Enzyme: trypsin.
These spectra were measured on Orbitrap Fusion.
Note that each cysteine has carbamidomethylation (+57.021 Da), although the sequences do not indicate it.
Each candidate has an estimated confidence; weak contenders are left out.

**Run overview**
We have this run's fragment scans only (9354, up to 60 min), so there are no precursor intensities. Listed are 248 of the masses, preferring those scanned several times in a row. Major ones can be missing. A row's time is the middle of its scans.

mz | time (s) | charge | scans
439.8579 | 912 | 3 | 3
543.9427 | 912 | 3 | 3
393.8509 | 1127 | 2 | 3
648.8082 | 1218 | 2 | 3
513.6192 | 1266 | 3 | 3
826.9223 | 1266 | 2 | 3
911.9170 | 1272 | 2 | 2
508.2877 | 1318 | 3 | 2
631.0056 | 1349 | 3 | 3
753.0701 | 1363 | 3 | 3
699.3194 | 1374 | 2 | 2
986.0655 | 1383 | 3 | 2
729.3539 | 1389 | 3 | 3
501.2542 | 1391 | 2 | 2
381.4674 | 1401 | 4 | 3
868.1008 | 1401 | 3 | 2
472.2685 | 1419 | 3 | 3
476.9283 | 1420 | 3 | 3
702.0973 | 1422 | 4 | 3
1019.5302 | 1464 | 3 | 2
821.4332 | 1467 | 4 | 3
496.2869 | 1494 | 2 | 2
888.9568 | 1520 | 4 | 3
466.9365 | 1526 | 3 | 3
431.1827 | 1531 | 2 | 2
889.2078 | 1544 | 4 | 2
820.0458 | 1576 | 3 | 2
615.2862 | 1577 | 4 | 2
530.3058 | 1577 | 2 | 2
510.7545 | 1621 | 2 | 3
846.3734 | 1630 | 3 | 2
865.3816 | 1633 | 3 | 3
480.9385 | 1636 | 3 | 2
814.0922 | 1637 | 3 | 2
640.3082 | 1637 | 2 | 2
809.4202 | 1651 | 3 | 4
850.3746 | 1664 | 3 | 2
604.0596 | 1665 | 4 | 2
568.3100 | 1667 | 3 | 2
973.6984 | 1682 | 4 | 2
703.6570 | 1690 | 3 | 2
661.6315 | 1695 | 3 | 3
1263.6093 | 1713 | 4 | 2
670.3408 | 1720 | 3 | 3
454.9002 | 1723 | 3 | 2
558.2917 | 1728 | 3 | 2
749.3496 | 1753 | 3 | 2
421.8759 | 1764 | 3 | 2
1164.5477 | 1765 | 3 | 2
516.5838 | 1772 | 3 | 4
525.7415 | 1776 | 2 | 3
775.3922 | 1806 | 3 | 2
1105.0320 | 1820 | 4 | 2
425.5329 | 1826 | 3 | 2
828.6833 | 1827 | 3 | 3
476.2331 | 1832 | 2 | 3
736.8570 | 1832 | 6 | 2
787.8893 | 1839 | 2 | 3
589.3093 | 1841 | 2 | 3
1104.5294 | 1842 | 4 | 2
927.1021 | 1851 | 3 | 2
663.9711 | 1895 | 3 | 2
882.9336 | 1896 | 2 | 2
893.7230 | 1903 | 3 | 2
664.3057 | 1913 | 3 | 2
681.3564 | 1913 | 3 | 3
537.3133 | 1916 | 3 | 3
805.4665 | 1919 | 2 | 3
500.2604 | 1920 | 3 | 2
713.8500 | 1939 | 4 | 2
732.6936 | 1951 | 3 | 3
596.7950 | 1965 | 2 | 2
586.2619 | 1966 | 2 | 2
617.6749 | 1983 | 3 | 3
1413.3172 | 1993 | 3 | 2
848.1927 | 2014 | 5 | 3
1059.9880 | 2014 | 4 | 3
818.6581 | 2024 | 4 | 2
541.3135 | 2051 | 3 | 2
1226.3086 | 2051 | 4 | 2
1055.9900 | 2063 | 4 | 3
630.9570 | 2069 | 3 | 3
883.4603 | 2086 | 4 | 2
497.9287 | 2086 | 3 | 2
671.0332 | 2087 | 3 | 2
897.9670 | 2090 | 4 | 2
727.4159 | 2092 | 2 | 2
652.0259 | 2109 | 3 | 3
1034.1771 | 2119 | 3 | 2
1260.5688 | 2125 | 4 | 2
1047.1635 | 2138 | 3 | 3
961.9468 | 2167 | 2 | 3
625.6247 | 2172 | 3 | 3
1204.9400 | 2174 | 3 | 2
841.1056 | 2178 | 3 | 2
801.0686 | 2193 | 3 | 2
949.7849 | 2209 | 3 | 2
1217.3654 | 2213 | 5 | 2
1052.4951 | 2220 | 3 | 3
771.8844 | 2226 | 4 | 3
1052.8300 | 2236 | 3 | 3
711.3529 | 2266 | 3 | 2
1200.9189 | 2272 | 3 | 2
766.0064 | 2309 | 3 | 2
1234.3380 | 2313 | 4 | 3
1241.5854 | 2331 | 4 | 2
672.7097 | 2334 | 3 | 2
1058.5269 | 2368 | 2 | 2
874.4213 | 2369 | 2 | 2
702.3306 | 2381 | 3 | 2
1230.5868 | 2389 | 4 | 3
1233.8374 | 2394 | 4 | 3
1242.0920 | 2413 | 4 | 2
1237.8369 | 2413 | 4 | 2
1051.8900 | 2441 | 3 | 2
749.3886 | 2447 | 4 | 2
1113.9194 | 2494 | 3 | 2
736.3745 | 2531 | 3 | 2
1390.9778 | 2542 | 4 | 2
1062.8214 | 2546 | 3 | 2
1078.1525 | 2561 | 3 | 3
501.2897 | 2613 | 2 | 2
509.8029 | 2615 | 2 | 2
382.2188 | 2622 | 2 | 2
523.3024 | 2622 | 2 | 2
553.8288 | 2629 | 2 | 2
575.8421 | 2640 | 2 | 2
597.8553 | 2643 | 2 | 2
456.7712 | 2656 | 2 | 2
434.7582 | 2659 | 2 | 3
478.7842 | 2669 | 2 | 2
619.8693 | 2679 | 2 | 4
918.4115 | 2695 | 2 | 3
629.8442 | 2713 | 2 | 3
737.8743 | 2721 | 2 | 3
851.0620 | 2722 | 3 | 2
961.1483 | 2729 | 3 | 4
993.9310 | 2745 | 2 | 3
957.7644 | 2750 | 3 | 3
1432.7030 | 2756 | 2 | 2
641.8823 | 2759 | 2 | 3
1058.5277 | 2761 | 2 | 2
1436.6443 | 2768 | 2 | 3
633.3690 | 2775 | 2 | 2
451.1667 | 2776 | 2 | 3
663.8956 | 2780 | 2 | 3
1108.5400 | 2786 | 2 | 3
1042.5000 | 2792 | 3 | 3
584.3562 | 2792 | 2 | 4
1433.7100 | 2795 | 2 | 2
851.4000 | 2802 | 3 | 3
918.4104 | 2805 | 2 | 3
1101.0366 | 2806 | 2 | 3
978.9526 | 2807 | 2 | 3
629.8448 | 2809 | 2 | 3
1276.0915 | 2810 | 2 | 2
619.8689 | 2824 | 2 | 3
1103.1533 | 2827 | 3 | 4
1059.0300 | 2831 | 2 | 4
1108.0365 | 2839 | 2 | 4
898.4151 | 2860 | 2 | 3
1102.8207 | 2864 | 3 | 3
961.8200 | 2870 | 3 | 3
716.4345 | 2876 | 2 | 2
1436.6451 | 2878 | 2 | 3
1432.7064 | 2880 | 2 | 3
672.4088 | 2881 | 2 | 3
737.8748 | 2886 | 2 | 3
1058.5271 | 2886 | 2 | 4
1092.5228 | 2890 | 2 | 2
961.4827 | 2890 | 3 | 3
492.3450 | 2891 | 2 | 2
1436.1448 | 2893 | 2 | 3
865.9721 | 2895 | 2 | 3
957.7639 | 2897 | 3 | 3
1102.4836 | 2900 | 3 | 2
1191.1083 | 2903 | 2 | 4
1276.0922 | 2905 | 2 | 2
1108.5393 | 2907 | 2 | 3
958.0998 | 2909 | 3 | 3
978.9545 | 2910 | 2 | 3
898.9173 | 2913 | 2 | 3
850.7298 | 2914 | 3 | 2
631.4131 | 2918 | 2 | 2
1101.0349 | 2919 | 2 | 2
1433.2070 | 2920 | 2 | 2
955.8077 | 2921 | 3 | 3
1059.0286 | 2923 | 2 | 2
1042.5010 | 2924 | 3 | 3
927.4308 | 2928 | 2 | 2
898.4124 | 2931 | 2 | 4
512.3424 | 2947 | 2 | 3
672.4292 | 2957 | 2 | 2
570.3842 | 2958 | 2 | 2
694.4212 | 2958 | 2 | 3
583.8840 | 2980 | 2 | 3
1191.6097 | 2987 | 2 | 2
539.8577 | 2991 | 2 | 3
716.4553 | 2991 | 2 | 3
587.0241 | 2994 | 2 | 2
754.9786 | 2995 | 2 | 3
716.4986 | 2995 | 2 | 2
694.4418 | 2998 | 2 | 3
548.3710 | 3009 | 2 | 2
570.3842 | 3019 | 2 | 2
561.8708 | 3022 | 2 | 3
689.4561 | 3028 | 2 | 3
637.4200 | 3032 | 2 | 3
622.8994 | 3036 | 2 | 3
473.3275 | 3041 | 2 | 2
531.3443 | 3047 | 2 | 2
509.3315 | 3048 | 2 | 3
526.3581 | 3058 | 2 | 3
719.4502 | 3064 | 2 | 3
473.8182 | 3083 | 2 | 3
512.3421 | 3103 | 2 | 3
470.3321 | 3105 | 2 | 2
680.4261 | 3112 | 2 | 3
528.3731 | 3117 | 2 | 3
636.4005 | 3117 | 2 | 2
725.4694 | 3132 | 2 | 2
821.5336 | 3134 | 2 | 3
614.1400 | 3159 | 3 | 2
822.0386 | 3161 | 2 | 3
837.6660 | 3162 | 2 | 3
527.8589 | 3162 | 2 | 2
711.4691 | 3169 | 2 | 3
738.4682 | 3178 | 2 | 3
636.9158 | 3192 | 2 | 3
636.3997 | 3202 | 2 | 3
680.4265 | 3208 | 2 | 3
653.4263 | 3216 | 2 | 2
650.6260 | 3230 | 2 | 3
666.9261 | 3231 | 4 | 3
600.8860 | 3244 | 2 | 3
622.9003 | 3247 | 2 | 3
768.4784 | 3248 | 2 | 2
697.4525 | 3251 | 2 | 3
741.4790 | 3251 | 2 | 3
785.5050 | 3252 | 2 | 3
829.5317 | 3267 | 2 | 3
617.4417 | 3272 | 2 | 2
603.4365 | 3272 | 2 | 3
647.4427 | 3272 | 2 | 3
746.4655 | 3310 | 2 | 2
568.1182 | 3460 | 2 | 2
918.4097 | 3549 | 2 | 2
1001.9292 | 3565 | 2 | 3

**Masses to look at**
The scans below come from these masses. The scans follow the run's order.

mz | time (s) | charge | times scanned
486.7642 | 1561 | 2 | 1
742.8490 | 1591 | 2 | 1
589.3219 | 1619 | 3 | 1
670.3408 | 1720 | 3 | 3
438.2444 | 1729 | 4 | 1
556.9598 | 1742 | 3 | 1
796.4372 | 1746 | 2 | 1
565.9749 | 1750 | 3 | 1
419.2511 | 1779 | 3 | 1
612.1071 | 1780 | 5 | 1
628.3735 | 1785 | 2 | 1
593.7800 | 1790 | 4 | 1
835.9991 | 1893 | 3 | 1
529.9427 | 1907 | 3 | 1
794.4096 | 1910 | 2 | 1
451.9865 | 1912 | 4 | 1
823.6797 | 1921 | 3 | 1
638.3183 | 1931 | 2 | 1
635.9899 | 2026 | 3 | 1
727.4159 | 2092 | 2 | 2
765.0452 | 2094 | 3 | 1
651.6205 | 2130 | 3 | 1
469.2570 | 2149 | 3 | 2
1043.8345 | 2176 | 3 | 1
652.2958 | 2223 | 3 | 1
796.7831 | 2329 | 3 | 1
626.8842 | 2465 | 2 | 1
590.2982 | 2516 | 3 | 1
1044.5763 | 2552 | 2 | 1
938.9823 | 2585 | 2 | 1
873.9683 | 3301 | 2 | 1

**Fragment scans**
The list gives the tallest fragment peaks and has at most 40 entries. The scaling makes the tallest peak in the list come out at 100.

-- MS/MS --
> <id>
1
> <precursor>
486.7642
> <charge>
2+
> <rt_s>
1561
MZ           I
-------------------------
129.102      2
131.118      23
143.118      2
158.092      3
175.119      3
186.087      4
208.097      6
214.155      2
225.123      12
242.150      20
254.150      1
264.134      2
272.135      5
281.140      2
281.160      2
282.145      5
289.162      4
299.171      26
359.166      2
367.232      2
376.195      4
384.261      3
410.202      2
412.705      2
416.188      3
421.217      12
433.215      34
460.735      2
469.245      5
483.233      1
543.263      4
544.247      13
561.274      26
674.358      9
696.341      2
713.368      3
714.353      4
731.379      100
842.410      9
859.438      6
Candidate peptides:
1. LQGLQGSGGR [99%]
Explained peaks: 158.09 y(1)-NH3; 175.12 y(1); 186.09 int(QG); 214.16 a(2); 225.12 b(2)-NH3; 242.15 b(2); 272.14 y(3)-NH3; 281.14 y(6)²⁺; 281.16 b(3)-H2O; 282.15 b(3)-NH3; 289.16 y(3); 299.17 b(3); 359.17 y(4)-NH3; 376.20 y(4); 416.19 y(5)-NH3; 421.22 y(9)-H2O²⁺; 433.22 y(5); 543.26 y(6)-H2O; 544.25 y(6)-NH3; 561.27 y(6); 674.36 y(7); 713.37 y(8)-H2O; 714.35 y(8)-NH3; 731.38 y(8); 842.41 y(9)-NH3; 859.44 y(9)

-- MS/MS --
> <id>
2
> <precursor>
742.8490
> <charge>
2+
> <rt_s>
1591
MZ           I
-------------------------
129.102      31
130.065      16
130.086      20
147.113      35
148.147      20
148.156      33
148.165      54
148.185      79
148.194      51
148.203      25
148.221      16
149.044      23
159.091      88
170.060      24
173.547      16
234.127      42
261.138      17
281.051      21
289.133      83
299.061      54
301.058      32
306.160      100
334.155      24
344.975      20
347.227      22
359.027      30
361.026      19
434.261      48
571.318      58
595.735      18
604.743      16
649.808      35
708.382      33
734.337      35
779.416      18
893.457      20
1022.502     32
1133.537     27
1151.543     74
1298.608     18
Candidate peptides:
1. WFEENAHHSSIK [99%]
Explained peaks: 129.10 y(1)-H2O; 130.09 y(1)-NH3; 147.11 y(1); 159.09 W immonium; 306.16 a(2); 334.16 b(2); 347.23 y(3); 434.26 y(4); 571.32 y(5); 604.74 b(10)-NH3²⁺; 649.81 y(11)²⁺; 708.38 y(6); 734.34 prec-NH3²⁺; 779.42 y(7); 893.46 y(8); 1022.50 y(9); 1133.54 y(10)-H2O; 1151.54 y(10); 1298.61 y(11)

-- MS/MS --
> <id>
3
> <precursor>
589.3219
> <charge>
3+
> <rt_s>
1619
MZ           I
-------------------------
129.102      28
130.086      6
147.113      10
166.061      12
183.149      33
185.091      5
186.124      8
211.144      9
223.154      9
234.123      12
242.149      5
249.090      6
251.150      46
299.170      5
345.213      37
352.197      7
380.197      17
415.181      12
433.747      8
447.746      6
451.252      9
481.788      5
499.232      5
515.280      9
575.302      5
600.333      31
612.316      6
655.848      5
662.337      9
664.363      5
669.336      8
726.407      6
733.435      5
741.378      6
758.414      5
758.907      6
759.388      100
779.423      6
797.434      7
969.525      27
Candidate peptides:
1. LHTM(ox)LGKPIPSTEPTK [99%]
Explained peaks: 129.10 y(1)-H2O; 130.09 y(1)-NH3; 147.11 y(1); 183.15 int(PI-CO); 185.09 int(PS); 186.12 int(GK); 211.14 int(PI); 223.15 a(2); 249.09 int(TM(ox)); 251.15 b(2); 345.21 y(3); 352.20 b(3); 380.20 y(7)²⁺; 415.18 int(PSTE); 447.75 b(8)²⁺; 499.23 b(4); 575.30 y(5); 612.32 b(5); 662.34 y(6); 669.34 b(6); 726.41 y(14)-CH4SO²⁺; 733.44 b(7)-CH4SO; 741.38 y(7)-H2O; 758.41 y(14)²⁺; 759.39 y(7); 779.42 b(7)-H2O; 797.43 b(7); 969.53 y(9)

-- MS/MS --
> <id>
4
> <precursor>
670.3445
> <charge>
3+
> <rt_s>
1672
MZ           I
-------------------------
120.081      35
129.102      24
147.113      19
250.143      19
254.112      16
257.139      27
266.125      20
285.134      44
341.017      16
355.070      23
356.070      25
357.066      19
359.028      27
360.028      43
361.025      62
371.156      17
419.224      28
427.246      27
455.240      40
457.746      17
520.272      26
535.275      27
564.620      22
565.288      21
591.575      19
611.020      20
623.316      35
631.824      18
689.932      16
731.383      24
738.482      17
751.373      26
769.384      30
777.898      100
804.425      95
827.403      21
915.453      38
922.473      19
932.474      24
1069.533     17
Candidate peptides:
1. VAFHPSSTLHQGGGITGSQK [90%]
Explained peaks: 120.08 F immonium; 129.10 y(1)-H2O; 147.11 y(1); 257.14 int(FH-CO); 266.13 int(HQ); 285.13 int(FH); 419.22 y(4); 427.25 a(4); 455.24 b(4); 457.75 y(10)-H2O²⁺; 520.27 y(5); 535.28 y(11)²⁺; 564.62 y(17)³⁺; 623.32 int(PSSTLH); 631.82 b(12)²⁺; 769.38 y(16)-NH3²⁺; 777.90 y(16)²⁺; 804.43 y(9); 827.40 b(8); 915.45 y(10)-NH3; 922.47 b(9)-H2O; 932.47 y(10); 1069.53 y(11)

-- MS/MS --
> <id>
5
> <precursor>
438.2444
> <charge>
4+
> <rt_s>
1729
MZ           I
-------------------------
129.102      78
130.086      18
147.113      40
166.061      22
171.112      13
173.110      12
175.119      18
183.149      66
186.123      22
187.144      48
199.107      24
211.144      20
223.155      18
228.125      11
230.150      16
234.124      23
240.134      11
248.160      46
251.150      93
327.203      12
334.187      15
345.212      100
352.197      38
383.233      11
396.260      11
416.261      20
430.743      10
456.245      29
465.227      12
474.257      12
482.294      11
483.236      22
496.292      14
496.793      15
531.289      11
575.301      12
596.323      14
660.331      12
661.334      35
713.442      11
Against scan 3, the neutral mass is about 16.00 Da lighter. Recurring here: scan 3's b(2), b(3), y(1), y(3) and y(5). Shifted by that mass: scan 3's b(4) to 483.24, b(5) to 596.32.
Candidate peptides:
1. LHTMLGKPIPSTEPTK [99%]
Explained peaks: 129.10 y(1)-H2O; 130.09 y(1)-NH3; 147.11 y(1); 171.11 int(LG); 173.11 y(3)²⁺; 183.15 int(PI-CO); 186.12 int(GK); 199.11 int(PT); 211.14 int(PI); 223.16 a(2); 230.15 y(2)-H2O; 248.16 y(2); 251.15 b(2); 327.20 y(3)-H2O; 334.19 b(3)-H2O; 345.21 y(3); 352.20 b(3); 396.26 int(LGKP); 430.74 b(8)-H2O²⁺; 456.25 y(4)-H2O; 465.23 b(4)-H2O; 474.26 y(4); 483.24 b(4); 496.29 b(9)²⁺; 496.79 b(9)²⁺ isotope; 575.30 y(5); 596.32 b(5)

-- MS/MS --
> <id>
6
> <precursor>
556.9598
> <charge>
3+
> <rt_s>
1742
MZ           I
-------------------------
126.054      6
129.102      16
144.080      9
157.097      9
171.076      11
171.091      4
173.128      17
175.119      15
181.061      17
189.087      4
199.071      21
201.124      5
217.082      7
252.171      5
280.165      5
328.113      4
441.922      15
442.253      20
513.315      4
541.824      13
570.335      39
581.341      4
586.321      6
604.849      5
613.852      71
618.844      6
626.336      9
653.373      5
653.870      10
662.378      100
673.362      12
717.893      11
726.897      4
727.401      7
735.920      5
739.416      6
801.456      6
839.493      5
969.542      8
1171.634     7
Candidate peptides:
1. ESEPSGGGIVLSPQRR [90%]
Explained peaks: 173.13 int(LS-CO); 175.12 y(1); 189.09 a(2); 199.07 b(2)-H2O; 201.12 int(LS); 217.08 b(2); 328.11 b(3)-H2O; 441.92 y(13)³⁺; 442.25 y(3)-NH3; 513.32 y(9)²⁺; 541.82 y(10)²⁺; 570.34 y(11)²⁺; 604.85 y(12)-H2O²⁺; 613.85 y(12)²⁺; 626.34 y(5)-NH3; 653.37 y(13)-H2O²⁺; 653.87 y(13)-NH3²⁺; 662.38 y(13)²⁺; 717.89 y(14)-H2O²⁺; 726.90 y(14)²⁺; 727.40 y(14)²⁺ isotope; 739.42 y(6)-NH3

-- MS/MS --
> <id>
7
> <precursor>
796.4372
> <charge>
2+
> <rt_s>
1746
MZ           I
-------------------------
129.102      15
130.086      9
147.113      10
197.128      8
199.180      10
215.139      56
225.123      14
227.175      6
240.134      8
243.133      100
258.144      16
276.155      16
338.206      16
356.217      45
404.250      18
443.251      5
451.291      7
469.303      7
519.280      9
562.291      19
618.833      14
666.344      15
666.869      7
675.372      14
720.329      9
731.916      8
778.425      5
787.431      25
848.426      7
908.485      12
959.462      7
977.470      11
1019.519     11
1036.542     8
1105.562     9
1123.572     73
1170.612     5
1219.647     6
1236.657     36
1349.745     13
Candidate peptides:
1. ELLLSQNKFDKEK [99%]
Explained peaks: 129.10 y(1)-H2O; 130.09 y(1)-NH3; 147.11 y(1); 199.18 int(LL-CO); 215.14 a(2); 225.12 b(2)-H2O; 227.18 int(LL); 243.13 b(2); 258.14 y(2)-H2O; 276.16 y(2); 338.21 b(3)-H2O; 356.22 b(3); 404.25 y(3); 451.29 b(4)-H2O; 469.30 b(4); 519.28 y(4); 562.29 y(9)²⁺; 618.83 y(10)²⁺; 666.34 y(5); 675.37 y(11)²⁺; 731.92 y(12)²⁺; 787.43 prec-H2O²⁺; 908.49 y(7); 1019.52 y(8)-NH3; 1036.54 y(8); 1105.56 y(9)-H2O; 1123.57 y(9); 1170.61 b(10)-H2O; 1236.66 y(10); 1349.75 y(11)

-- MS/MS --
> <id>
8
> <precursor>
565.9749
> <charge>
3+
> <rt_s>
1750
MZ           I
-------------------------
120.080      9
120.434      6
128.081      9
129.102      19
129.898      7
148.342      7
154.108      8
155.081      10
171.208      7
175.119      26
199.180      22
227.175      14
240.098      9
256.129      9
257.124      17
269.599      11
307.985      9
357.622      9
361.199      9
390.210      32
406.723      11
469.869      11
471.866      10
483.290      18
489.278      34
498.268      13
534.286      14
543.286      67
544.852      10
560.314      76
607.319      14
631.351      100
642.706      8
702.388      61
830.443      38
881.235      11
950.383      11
Candidate peptides:
1. LLQQGPTQQAAAVSQR [99%]
Explained peaks: 155.08 int(GP); 175.12 y(1); 199.18 a(2); 227.18 b(2); 256.13 int(GPT); 257.12 int(QQ); 390.21 y(3); 406.72 y(8)-H2O²⁺; 483.29 b(4); 489.28 y(4); 543.29 y(5)-NH3; 560.31 y(5); 607.32 y(12)²⁺; 631.35 y(6); 702.39 y(7); 830.44 y(8)

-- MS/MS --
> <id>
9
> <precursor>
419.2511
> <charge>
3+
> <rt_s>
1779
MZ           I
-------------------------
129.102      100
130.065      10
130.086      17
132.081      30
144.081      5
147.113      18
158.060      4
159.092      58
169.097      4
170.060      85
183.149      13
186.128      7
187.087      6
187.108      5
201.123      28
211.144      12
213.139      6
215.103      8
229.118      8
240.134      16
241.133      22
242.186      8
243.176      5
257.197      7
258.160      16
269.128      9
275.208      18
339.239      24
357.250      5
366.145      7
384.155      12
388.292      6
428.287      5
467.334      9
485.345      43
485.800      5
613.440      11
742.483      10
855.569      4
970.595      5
Candidate peptides:
1. WVDLEKPLKK [99%]
Explained peaks: 129.10 y(1)-H2O; 130.09 y(1)-NH3; 147.11 y(1); 159.09 W immonium; 243.18 y(4)²⁺; 257.20 y(2)-H2O; 258.16 a(2); 275.21 y(2); 339.24 int(KPL); 388.29 y(3); 428.29 y(7)²⁺; 467.33 y(4)-H2O; 485.35 y(4); 485.80 y(8)²⁺; 613.44 y(5); 742.48 y(6); 855.57 y(7); 970.60 y(8)

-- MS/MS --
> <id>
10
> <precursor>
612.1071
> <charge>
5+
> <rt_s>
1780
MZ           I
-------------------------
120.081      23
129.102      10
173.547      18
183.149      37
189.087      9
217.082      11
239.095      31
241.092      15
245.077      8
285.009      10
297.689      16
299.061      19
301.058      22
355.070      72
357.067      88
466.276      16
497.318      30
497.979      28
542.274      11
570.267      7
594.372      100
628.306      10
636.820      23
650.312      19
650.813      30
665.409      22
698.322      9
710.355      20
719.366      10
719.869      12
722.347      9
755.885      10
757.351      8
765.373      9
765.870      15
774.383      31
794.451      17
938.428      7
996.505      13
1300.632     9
Candidate peptides:
1. APTSHDLKPPNNFQPISESSDEAPPPRK [90%]
Explained peaks: 120.08 F immonium; 129.10 y(1)-H2O; 189.09 int(TS); 217.08 int(SE); 245.08 int(DE); 297.69 y(5)²⁺; 497.32 y(4); 542.27 y(10)²⁺; 570.27 int(PPNNF); 594.37 y(5); 628.31 b(12)-NH3²⁺; 636.82 b(12)²⁺; 650.31 y(12)²⁺; 650.81 y(12)²⁺ isotope; 665.41 y(6); 698.32 int(PPNNFQ); 710.36 b(13)²⁺; 722.35 b(7); 765.37 b(14)-H2O²⁺; 765.87 b(14)-NH3²⁺; 774.38 b(14)²⁺; 794.45 y(7); 996.51 y(9)

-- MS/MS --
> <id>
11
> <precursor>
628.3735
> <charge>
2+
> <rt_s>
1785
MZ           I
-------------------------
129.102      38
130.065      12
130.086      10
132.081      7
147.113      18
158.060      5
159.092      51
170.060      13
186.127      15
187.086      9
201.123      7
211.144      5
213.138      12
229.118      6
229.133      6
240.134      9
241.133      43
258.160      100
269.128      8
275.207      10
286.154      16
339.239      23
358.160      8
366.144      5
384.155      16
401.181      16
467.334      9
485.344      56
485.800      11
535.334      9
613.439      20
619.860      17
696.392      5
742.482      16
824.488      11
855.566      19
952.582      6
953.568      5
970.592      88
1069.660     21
Same neutral mass as scan 9, at another charge and at about the same time. Shared peaks include scan 9's y(1), y(2), y(4), y(5), y(6), y(7), y(8) and y(8)²⁺.
Candidate peptides:
1. WVDLEKPLKK [99%]
Explained peaks: 129.10 y(1)-H2O; 130.09 y(1)-NH3; 147.11 y(1); 159.09 W immonium; 201.12 int(DL-CO); 211.14 int(PL); 229.12 int(DL); 258.16 a(2); 275.21 y(2); 286.15 b(2); 339.24 int(KPL); 358.16 int(DLE); 401.18 b(3); 467.33 y(4)-H2O; 485.34 y(4); 485.80 y(8)²⁺; 535.33 y(9)²⁺; 613.44 y(5); 619.86 prec-NH3²⁺; 742.48 y(6); 855.57 y(7); 952.58 y(8)-H2O; 953.57 y(8)-NH3; 970.59 y(8); 1069.66 y(9)

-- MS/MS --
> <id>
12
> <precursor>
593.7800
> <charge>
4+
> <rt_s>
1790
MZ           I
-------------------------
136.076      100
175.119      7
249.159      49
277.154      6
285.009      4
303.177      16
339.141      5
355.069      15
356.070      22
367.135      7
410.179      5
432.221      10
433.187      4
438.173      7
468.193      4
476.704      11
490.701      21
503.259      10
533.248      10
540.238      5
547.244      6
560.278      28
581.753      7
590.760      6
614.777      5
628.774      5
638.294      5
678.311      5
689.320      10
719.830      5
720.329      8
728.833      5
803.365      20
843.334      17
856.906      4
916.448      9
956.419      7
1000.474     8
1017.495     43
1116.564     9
Candidate peptides:
1. YLDGGHASGFNHVTINEGAEQR [99%]
Explained peaks: 136.08 Y immonium; 175.12 y(1); 249.16 a(2); 277.15 b(2); 303.18 y(2); 367.14 int(DGGH); 432.22 y(3); 503.26 y(4); 560.28 y(5); 628.77 b(12)²⁺; 678.31 b(13)²⁺; 689.32 y(6); 719.83 b(14)-H2O²⁺; 720.33 b(14)-H2O²⁺ isotope; 728.83 b(14)²⁺; 803.37 y(7); 856.91 y(16)-NH3²⁺; 916.45 y(8); 1000.47 y(9)-NH3; 1017.50 y(9); 1116.56 y(10)

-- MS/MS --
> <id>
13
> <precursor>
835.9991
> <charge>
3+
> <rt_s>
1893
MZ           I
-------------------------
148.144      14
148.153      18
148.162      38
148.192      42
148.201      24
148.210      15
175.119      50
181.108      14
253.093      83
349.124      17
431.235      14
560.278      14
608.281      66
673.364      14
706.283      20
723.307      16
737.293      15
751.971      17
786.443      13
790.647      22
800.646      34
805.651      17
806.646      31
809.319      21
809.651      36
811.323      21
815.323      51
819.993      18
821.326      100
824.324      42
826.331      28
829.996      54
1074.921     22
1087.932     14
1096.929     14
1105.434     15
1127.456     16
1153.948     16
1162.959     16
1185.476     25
Candidate peptides: no confident match

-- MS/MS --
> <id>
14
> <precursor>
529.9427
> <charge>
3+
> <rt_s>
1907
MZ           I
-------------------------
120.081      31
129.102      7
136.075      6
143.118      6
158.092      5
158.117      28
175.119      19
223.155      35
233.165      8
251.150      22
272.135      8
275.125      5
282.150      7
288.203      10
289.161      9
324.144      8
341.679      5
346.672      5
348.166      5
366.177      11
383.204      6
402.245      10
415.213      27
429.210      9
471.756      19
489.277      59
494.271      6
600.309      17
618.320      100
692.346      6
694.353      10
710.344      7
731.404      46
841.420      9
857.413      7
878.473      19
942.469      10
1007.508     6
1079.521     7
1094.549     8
Candidate peptides:
1. HIDKSEFLESLNR [99%]
Explained peaks: 120.08 F immonium; 158.09 y(1)-NH3; 175.12 y(1); 223.16 a(2); 251.15 b(2); 272.14 y(2)-NH3; 282.15 b(5)-H2O²⁺; 289.16 y(2); 346.67 b(6)-H2O²⁺; 348.17 b(3)-H2O; 366.18 b(3); 402.25 y(3); 429.21 b(7)²⁺; 489.28 y(4); 494.27 b(4); 600.31 y(5)-H2O; 618.32 y(5); 710.34 b(6); 731.40 y(6); 857.41 b(7); 878.47 y(7); 1007.51 y(8); 1094.55 y(9)

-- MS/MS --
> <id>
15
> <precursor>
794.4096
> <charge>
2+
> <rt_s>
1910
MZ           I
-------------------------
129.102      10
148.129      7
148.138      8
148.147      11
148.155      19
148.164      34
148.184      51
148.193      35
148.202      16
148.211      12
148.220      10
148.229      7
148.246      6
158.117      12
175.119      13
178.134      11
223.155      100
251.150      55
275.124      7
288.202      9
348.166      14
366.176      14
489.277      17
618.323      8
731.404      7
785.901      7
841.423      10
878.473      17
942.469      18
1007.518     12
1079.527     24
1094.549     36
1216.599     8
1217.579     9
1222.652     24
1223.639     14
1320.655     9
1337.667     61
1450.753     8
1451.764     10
Same neutral mass as scan 14, at another charge and at about the same time. The peaks in common include that scan's b(3), y(1), y(4), y(5), y(6), y(7), y(8) and y(9).
Candidate peptides:
1. HIDKSEFLESLNR [99%]
Explained peaks: 175.12 y(1); 223.16 a(2); 251.15 b(2); 348.17 b(3)-H2O; 366.18 b(3); 489.28 y(4); 618.32 y(5); 731.40 y(6); 785.90 prec-NH3²⁺; 878.47 y(7); 1007.52 y(8); 1094.55 y(9); 1222.65 y(10); 1337.67 y(11); 1450.75 y(12); 1451.76 y(12) isotope

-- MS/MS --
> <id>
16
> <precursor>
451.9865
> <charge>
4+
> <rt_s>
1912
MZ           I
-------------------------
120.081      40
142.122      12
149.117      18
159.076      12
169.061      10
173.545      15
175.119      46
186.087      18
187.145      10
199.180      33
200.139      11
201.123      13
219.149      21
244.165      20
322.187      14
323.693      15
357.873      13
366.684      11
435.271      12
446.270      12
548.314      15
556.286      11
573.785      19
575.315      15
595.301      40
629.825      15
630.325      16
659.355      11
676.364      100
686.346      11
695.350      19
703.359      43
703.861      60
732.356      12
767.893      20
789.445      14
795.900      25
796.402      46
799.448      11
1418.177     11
Candidate peptides:
1. LTGQFIREQHCLFR [99%]
Explained peaks: 120.08 F immonium; 175.12 y(1); 187.15 a(2); 244.17 a(3); 322.19 y(2); 366.68 y(5)²⁺; 435.27 y(3); 595.30 y(4); 629.83 y(9)²⁺; 630.33 y(9)²⁺ isotope; 703.36 y(10)²⁺; 703.86 y(10)²⁺ isotope; 732.36 y(5); 795.90 y(12)²⁺; 796.40 y(12)²⁺ isotope; 799.45 b(7)-NH3

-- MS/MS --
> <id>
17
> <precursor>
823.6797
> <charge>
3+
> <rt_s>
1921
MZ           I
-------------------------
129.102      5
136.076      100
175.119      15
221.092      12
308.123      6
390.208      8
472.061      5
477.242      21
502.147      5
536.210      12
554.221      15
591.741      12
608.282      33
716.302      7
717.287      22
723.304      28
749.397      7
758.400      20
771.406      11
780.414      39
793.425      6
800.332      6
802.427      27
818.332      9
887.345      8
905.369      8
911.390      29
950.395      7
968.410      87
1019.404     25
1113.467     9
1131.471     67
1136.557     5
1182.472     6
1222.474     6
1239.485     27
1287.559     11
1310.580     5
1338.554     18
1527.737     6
Candidate peptides:
1. HDN(deam)SVYTSNYGVYGSTDMSSQR [90%]
Explained peaks: 136.08 Y immonium; 175.12 y(1); 221.09 int(YG); 308.12 int(YGS); 390.21 y(3); 477.24 y(4); 536.21 b(5)-H2O; 554.22 b(5); 591.74 b(10)²⁺; 608.28 y(5); 717.29 b(6); 723.30 y(6); 800.33 b(7)-H2O; 818.33 b(7); 887.35 b(8)-H2O; 905.37 b(8); 911.39 y(8); 950.40 y(9)-H2O; 968.41 y(9); 1019.40 b(9); 1113.47 y(10)-H2O; 1131.47 y(10); 1182.47 b(10); 1222.47 b(11)-NH3; 1239.49 b(11); 1287.56 y(12); 1338.55 b(12)

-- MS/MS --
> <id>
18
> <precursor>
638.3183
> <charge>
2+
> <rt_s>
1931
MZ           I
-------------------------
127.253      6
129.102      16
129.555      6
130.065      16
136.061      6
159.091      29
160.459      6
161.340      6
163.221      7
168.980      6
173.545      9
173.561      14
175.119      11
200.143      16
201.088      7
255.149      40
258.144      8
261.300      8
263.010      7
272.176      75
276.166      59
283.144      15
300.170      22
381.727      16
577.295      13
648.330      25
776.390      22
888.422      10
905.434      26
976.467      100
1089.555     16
Candidate peptides:
1. WLAEQASVDTR [99%]
Explained peaks: 159.09 W immonium; 175.12 y(1); 201.09 int(AE); 258.14 int(ASV); 272.18 a(2); 276.17 y(2); 300.17 b(2); 577.30 y(5); 648.33 y(6); 776.39 y(7); 905.43 y(8); 976.47 y(9); 1089.56 y(10)

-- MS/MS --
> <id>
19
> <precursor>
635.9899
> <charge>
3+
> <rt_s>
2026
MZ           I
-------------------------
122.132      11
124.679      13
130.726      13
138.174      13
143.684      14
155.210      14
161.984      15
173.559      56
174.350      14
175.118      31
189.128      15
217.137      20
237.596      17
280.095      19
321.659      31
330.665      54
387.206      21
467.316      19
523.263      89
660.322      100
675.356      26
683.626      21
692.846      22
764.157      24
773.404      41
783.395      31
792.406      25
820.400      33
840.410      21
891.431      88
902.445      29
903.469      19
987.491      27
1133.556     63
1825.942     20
Candidate peptides:
1. YRDNLSAALEIHSFNR [90%]
Explained peaks: 175.12 y(1); 321.66 y(5)-H2O²⁺; 330.67 y(5)²⁺; 387.21 y(6)²⁺; 523.26 y(4); 660.32 y(5); 773.40 y(6); 820.40 b(7); 891.43 b(8); 902.45 y(7); 987.49 b(9)-NH3; 1133.56 b(10)

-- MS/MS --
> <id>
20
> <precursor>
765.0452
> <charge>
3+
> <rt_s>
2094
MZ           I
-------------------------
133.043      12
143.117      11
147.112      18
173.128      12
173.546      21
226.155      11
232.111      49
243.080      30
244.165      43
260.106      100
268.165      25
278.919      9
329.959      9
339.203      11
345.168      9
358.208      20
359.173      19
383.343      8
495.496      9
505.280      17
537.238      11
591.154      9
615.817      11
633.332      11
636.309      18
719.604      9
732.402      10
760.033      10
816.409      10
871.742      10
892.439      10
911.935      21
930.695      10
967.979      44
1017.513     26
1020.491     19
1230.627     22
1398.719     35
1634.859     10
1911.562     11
Candidate peptides:
1. VCVLNGDHPAPIQCVQFNPK [99%]
Explained peaks: 133.04 C(cam) immonium; 147.11 y(1); 226.16 y(2)-H2O; 232.11 a(2); 244.17 y(2); 260.11 b(2); 339.20 int(PIQ); 358.21 y(3); 359.17 b(3); 505.28 y(4); 615.82 y(10)²⁺; 633.33 y(5); 732.40 y(6); 892.44 y(7); 967.98 y(17)²⁺; 1017.51 y(18)²⁺; 1020.49 y(8); 1230.63 y(10); 1398.72 y(12)

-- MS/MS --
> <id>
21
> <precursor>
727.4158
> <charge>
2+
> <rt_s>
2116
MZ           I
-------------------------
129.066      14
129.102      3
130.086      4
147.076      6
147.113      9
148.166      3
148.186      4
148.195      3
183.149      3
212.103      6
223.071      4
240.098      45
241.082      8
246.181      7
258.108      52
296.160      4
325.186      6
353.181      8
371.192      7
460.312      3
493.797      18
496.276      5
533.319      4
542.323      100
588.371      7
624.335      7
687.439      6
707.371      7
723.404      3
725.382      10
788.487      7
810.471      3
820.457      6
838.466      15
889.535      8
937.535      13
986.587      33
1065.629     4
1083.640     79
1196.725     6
Candidate peptides:
1. EQLPPTTVQTIVK [99%]
Explained peaks: 129.10 y(1)-H2O; 130.09 y(1)-NH3; 147.11 y(1); 240.10 b(2)-H2O; 241.08 b(2)-NH3; 246.18 y(2); 258.11 b(2); 296.16 int(PPT); 353.18 b(3)-H2O; 371.19 b(3); 460.31 y(4); 493.80 y(9)²⁺; 496.28 int(PPTTV); 533.32 y(10)-H2O²⁺; 542.32 y(10)²⁺; 588.37 y(5); 624.34 int(PPTTVQ); 687.44 y(6); 788.49 y(7); 889.54 y(8); 986.59 y(9); 1065.63 y(10)-H2O; 1083.64 y(10); 1196.73 y(11)

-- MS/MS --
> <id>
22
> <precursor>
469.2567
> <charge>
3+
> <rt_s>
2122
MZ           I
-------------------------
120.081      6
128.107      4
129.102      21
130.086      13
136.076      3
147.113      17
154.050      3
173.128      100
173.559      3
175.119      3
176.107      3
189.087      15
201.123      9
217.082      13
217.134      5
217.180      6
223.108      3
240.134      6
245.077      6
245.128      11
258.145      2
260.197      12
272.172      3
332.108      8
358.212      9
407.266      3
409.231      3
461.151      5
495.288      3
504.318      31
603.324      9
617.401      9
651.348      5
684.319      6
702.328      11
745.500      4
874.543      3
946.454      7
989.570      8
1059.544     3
Candidate peptides:
1. SLSEDEKLPFIK [99%]
Explained peaks: 120.08 F immonium; 129.10 y(1)-H2O; 130.09 y(1)-NH3; 147.11 y(1); 173.13 a(2); 189.09 int(SE-CO); 201.12 b(2); 217.08 int(SE); 217.13 int(PF-CO); 240.13 int(EK-H2O); 245.08 int(ED); 245.13 int(PF); 258.15 int(EK); 260.20 y(2); 332.11 int(SED); 358.21 int(LPF); 407.27 y(3); 461.15 int(SEDE); 495.29 y(8)²⁺; 504.32 y(4); 603.32 y(10)²⁺; 617.40 y(5); 651.35 y(11)-NH3²⁺; 745.50 y(6); 874.54 y(7); 989.57 y(8)

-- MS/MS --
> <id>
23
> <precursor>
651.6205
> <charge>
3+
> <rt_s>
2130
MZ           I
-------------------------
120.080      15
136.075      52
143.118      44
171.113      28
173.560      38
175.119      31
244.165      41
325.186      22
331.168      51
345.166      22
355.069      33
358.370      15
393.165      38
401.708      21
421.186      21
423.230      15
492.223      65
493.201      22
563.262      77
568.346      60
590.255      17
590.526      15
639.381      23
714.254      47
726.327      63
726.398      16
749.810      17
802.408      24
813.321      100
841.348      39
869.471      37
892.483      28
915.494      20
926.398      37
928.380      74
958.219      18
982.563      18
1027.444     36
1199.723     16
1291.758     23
Candidate peptides:
1. TDMDHNVIVSDYAAMDR [99%]
Explained peaks: 136.08 Y immonium; 175.12 y(1); 421.19 y(3); 492.22 y(4); 563.26 y(5); 714.25 b(6); 726.33 y(6); 813.32 b(7); 841.35 y(7); 926.40 b(8); 928.38 y(8); 1027.44 y(9)

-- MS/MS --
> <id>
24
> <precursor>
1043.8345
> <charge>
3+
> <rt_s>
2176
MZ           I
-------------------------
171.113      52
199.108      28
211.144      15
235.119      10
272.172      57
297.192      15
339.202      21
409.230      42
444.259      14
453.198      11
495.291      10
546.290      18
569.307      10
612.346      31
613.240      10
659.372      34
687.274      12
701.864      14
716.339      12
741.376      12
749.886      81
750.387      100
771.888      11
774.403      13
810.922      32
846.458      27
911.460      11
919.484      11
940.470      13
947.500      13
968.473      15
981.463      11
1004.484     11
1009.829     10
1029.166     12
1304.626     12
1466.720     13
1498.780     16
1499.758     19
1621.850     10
Candidate peptides: unassigned

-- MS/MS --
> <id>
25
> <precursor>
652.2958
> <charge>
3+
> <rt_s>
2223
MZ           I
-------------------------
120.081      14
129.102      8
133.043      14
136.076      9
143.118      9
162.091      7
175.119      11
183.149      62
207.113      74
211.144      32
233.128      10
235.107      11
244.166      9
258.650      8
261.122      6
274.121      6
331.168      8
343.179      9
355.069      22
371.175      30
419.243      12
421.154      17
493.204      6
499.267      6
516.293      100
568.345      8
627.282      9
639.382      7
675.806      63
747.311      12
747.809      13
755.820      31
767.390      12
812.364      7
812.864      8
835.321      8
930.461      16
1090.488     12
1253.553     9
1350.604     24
Candidate peptides:
1. SFPLCPYCYNHPPFR [99%]
Explained peaks: 120.08 F immonium; 133.04 C(cam) immonium; 136.08 Y immonium; 175.12 y(1); 183.15 int(PL-CO); 207.11 a(2); 211.14 int(PL); 233.13 int(PY-CO); 235.11 b(2); 258.65 y(4)²⁺; 261.12 int(PY); 274.12 int(LC); 371.18 int(PLC); 419.24 y(3); 421.15 int(CPY); 499.27 y(4)-NH3; 516.29 y(4); 627.28 y(9)²⁺; 675.81 y(10)²⁺; 747.31 y(11)-NH3²⁺; 747.81 y(11)-NH3²⁺ isotope; 755.82 y(11)²⁺; 767.39 y(6); 812.36 y(12)²⁺; 812.86 y(12)²⁺ isotope; 835.32 int(PYCYNH); 930.46 y(7); 1090.49 y(8); 1253.55 y(9); 1350.60 y(10)

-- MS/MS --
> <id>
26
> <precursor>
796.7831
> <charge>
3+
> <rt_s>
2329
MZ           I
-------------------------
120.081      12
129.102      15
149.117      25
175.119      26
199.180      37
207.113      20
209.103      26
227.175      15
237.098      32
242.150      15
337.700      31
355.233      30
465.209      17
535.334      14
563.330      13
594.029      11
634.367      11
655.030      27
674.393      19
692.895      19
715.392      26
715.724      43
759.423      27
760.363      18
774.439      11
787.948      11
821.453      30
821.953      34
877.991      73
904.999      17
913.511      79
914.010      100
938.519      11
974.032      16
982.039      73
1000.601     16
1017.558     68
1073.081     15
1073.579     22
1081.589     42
Candidate peptides:
1. LLQAHALQELQLGALDETIRR [90%]
Explained peaks: 175.12 y(1); 199.18 a(2); 209.10 int(AH); 227.18 b(2); 242.15 int(LQ); 337.70 y(5)²⁺; 355.23 b(3); 535.33 a(5); 563.33 b(5); 634.37 b(6); 674.39 y(5); 692.90 y(12)²⁺; 821.45 y(14)²⁺; 821.95 y(14)²⁺ isotope; 877.99 y(15)²⁺; 905.00 y(16)-NH3²⁺; 913.51 y(16)²⁺; 914.01 y(16)²⁺ isotope; 982.04 y(17)²⁺; 1017.56 y(18)²⁺; 1073.08 y(19)-NH3²⁺; 1073.58 y(19)-NH3²⁺ isotope; 1081.59 y(19)²⁺

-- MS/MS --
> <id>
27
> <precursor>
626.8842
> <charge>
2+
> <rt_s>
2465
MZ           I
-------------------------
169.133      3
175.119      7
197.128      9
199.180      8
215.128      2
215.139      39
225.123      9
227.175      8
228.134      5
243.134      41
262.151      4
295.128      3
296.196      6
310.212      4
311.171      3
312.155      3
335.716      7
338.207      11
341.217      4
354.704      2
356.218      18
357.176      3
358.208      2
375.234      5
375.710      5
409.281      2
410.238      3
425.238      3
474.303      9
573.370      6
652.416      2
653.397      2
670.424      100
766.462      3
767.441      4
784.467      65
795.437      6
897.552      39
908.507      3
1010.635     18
Candidate peptides:
1. ELLLNPVVISR [99%]
Explained peaks: 169.13 int(PV-CO); 175.12 y(1); 197.13 int(PV); 199.18 int(LL-CO); 215.14 a(2); 225.12 b(2)-H2O; 227.18 int(LL); 228.13 int(LN); 243.13 b(2); 262.15 y(2); 296.20 int(PVV); 311.17 int(NPV); 335.72 y(6)²⁺; 338.21 b(3)-H2O; 341.22 int(LLN); 356.22 b(3); 358.21 y(3)-NH3; 375.23 y(3); 409.28 int(PVVI); 410.24 int(NPVV); 474.30 y(4); 573.37 y(5); 652.42 y(6)-H2O; 653.40 y(6)-NH3; 670.42 y(6); 766.46 y(7)-H2O; 767.44 y(7)-NH3; 784.47 y(7); 897.55 y(8); 1010.64 y(9)

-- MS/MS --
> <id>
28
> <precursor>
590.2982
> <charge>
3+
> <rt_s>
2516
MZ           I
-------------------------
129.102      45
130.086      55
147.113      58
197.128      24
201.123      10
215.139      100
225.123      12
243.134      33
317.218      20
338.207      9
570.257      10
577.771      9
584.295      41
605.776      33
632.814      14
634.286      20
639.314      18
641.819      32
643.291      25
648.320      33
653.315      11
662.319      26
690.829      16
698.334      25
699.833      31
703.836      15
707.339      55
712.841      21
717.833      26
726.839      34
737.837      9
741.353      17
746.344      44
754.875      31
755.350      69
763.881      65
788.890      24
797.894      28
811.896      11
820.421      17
Candidate peptides:
1. ELLMAQGLSASALEGLK and a calcium ion in place of two protons (+37.947 Da), position not fixed by the fragments [40%]
Explained peaks: 129.10 y(1)-H2O; 130.09 y(1)-NH3; 147.11 y(1); 201.12 int(LS); 215.14 a(2); 225.12 b(2)-H2O; 243.13 b(2); 317.22 y(3); 338.21 b(3)-H2O; 584.30 prec-H2O³⁺; 632.81 y(13)-H2O²⁺; 641.82 y(13)²⁺; 698.33 y(14)-H2O²⁺; 707.34 y(14)²⁺; 754.88 y(15)-H2O²⁺; 763.88 y(15)²⁺; 820.42 y(16)²⁺

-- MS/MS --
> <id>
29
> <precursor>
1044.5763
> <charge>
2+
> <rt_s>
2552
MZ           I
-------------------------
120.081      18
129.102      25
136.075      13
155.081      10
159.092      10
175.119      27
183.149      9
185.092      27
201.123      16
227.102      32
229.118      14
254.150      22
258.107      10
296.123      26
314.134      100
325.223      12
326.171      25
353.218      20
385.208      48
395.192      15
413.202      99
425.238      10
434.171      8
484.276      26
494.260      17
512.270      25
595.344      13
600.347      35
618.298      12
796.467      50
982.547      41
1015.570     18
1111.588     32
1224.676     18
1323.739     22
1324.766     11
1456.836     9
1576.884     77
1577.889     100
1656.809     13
Candidate peptides:
1. SPEVVPGVVLEWPVPTVQR [99%]
Explained peaks: 155.08 int(PG); 159.09 W immonium; 175.12 y(1); 185.09 b(2); 201.12 int(TV); 227.10 int(PE); 229.12 int(EV); 254.15 int(VPG); 296.12 b(3)-H2O; 314.13 b(3); 326.17 int(PEV); 353.22 int(VVPG); 385.21 a(4); 395.19 b(4)-H2O; 413.20 b(4); 425.24 int(PEVV); 484.28 a(5); 494.26 b(5)-H2O; 512.27 b(5); 595.34 int(PGVVLE); 600.35 y(5); 796.47 y(7); 982.55 y(8); 1111.59 y(9); 1224.68 y(10); 1323.74 y(11); 1576.88 y(14); 1577.89 y(14) isotope

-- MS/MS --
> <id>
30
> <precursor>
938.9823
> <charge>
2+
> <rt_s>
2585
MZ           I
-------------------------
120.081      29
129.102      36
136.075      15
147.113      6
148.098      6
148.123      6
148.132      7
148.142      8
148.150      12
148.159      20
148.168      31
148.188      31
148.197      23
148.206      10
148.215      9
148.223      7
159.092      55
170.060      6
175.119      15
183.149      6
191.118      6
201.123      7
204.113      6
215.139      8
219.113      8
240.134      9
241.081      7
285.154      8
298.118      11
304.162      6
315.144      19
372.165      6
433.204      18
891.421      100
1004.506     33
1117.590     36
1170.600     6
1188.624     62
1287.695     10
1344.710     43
Candidate peptides:
1. FAWQGVALLPFVDEER [99%]
Explained peaks: 120.08 F immonium; 159.09 W immonium; 175.12 y(1); 191.12 a(2); 219.11 b(2); 285.15 int(QGV); 304.16 y(2); 315.14 int(WQ); 372.17 int(WQG); 433.20 y(3); 891.42 y(7); 1004.51 y(8); 1117.59 y(9); 1188.62 y(10); 1287.70 y(11); 1344.71 y(12)

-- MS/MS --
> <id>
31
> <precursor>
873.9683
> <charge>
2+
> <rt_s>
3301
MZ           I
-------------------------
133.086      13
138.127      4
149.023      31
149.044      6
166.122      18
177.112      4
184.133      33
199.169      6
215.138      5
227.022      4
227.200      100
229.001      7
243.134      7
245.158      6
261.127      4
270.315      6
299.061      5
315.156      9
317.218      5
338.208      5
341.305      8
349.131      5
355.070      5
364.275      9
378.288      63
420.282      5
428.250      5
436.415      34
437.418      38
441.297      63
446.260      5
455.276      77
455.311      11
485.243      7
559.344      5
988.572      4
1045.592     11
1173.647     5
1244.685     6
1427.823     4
Candidate peptides:
1. ELLM(ox)AQGLSASALEGLK [90%]
Explained peaks: 215.14 a(2); 243.13 b(2); 317.22 y(3); 338.21 b(3)-H2O; 428.25 y(4)-H2O; 446.26 y(4); 485.24 b(4)-H2O; 559.34 y(5); 988.57 y(10); 1045.59 y(11); 1173.65 y(12); 1244.69 y(13)

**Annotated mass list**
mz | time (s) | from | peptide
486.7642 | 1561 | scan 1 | LQGLQGSGGR
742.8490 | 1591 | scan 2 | WFEENAHHSSIK
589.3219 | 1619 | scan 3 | LHTM(ox)LGKPIPSTEPTK
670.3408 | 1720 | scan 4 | VAFHPSSTLHQGGGITGSQK
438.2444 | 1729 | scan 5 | LHTMLGKPIPSTEPTK
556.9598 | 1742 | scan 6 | ESEPSGGGIVLSPQRR
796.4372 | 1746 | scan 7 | ELLLSQNKFDKEK
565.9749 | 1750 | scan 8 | LLQQGPTQQAAAVSQR
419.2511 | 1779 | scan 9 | WVDLEKPLKK
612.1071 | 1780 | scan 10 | APTSHDLKPPNNFQPISESSDEAPPPRK
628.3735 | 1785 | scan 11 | WVDLEKPLKK
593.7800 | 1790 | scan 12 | YLDGGHASGFNHVTINEGAEQR
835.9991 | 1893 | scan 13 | unknown
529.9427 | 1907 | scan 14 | HIDKSEFLESLNR
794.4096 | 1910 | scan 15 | HIDKSEFLESLNR
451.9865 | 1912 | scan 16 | LTGQFIREQHCLFR
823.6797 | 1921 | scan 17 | HDN(deam)SVYTSNYGVYGSTDMSSQR
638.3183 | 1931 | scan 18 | WLAEQASVDTR
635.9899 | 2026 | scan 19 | YRDNLSAALEIHSFNR
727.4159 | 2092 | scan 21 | EQLPPTTVQTIVK
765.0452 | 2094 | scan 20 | VCVLNGDHPAPIQCVQFNPK
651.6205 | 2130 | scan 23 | TDMDHNVIVSDYAAMDR
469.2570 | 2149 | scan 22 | SLSEDEKLPFIK
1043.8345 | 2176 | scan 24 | unknown
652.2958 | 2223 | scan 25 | SFPLCPYCYNHPPFR
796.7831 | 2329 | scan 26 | LLQAHALQELQLGALDETIRR
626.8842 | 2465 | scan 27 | ELLLNPVVISR
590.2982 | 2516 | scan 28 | ELLMAQGLSASALEGLK and a calcium ion in place of two protons (+37.947 Da), position not fixed by the fragments (only a guess)
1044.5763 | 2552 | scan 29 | SPEVVPGVVLEWPVPTVQR
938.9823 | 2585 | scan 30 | FAWQGVALLPFVDEER
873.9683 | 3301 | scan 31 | ELLM(ox)AQGLSASALEGLK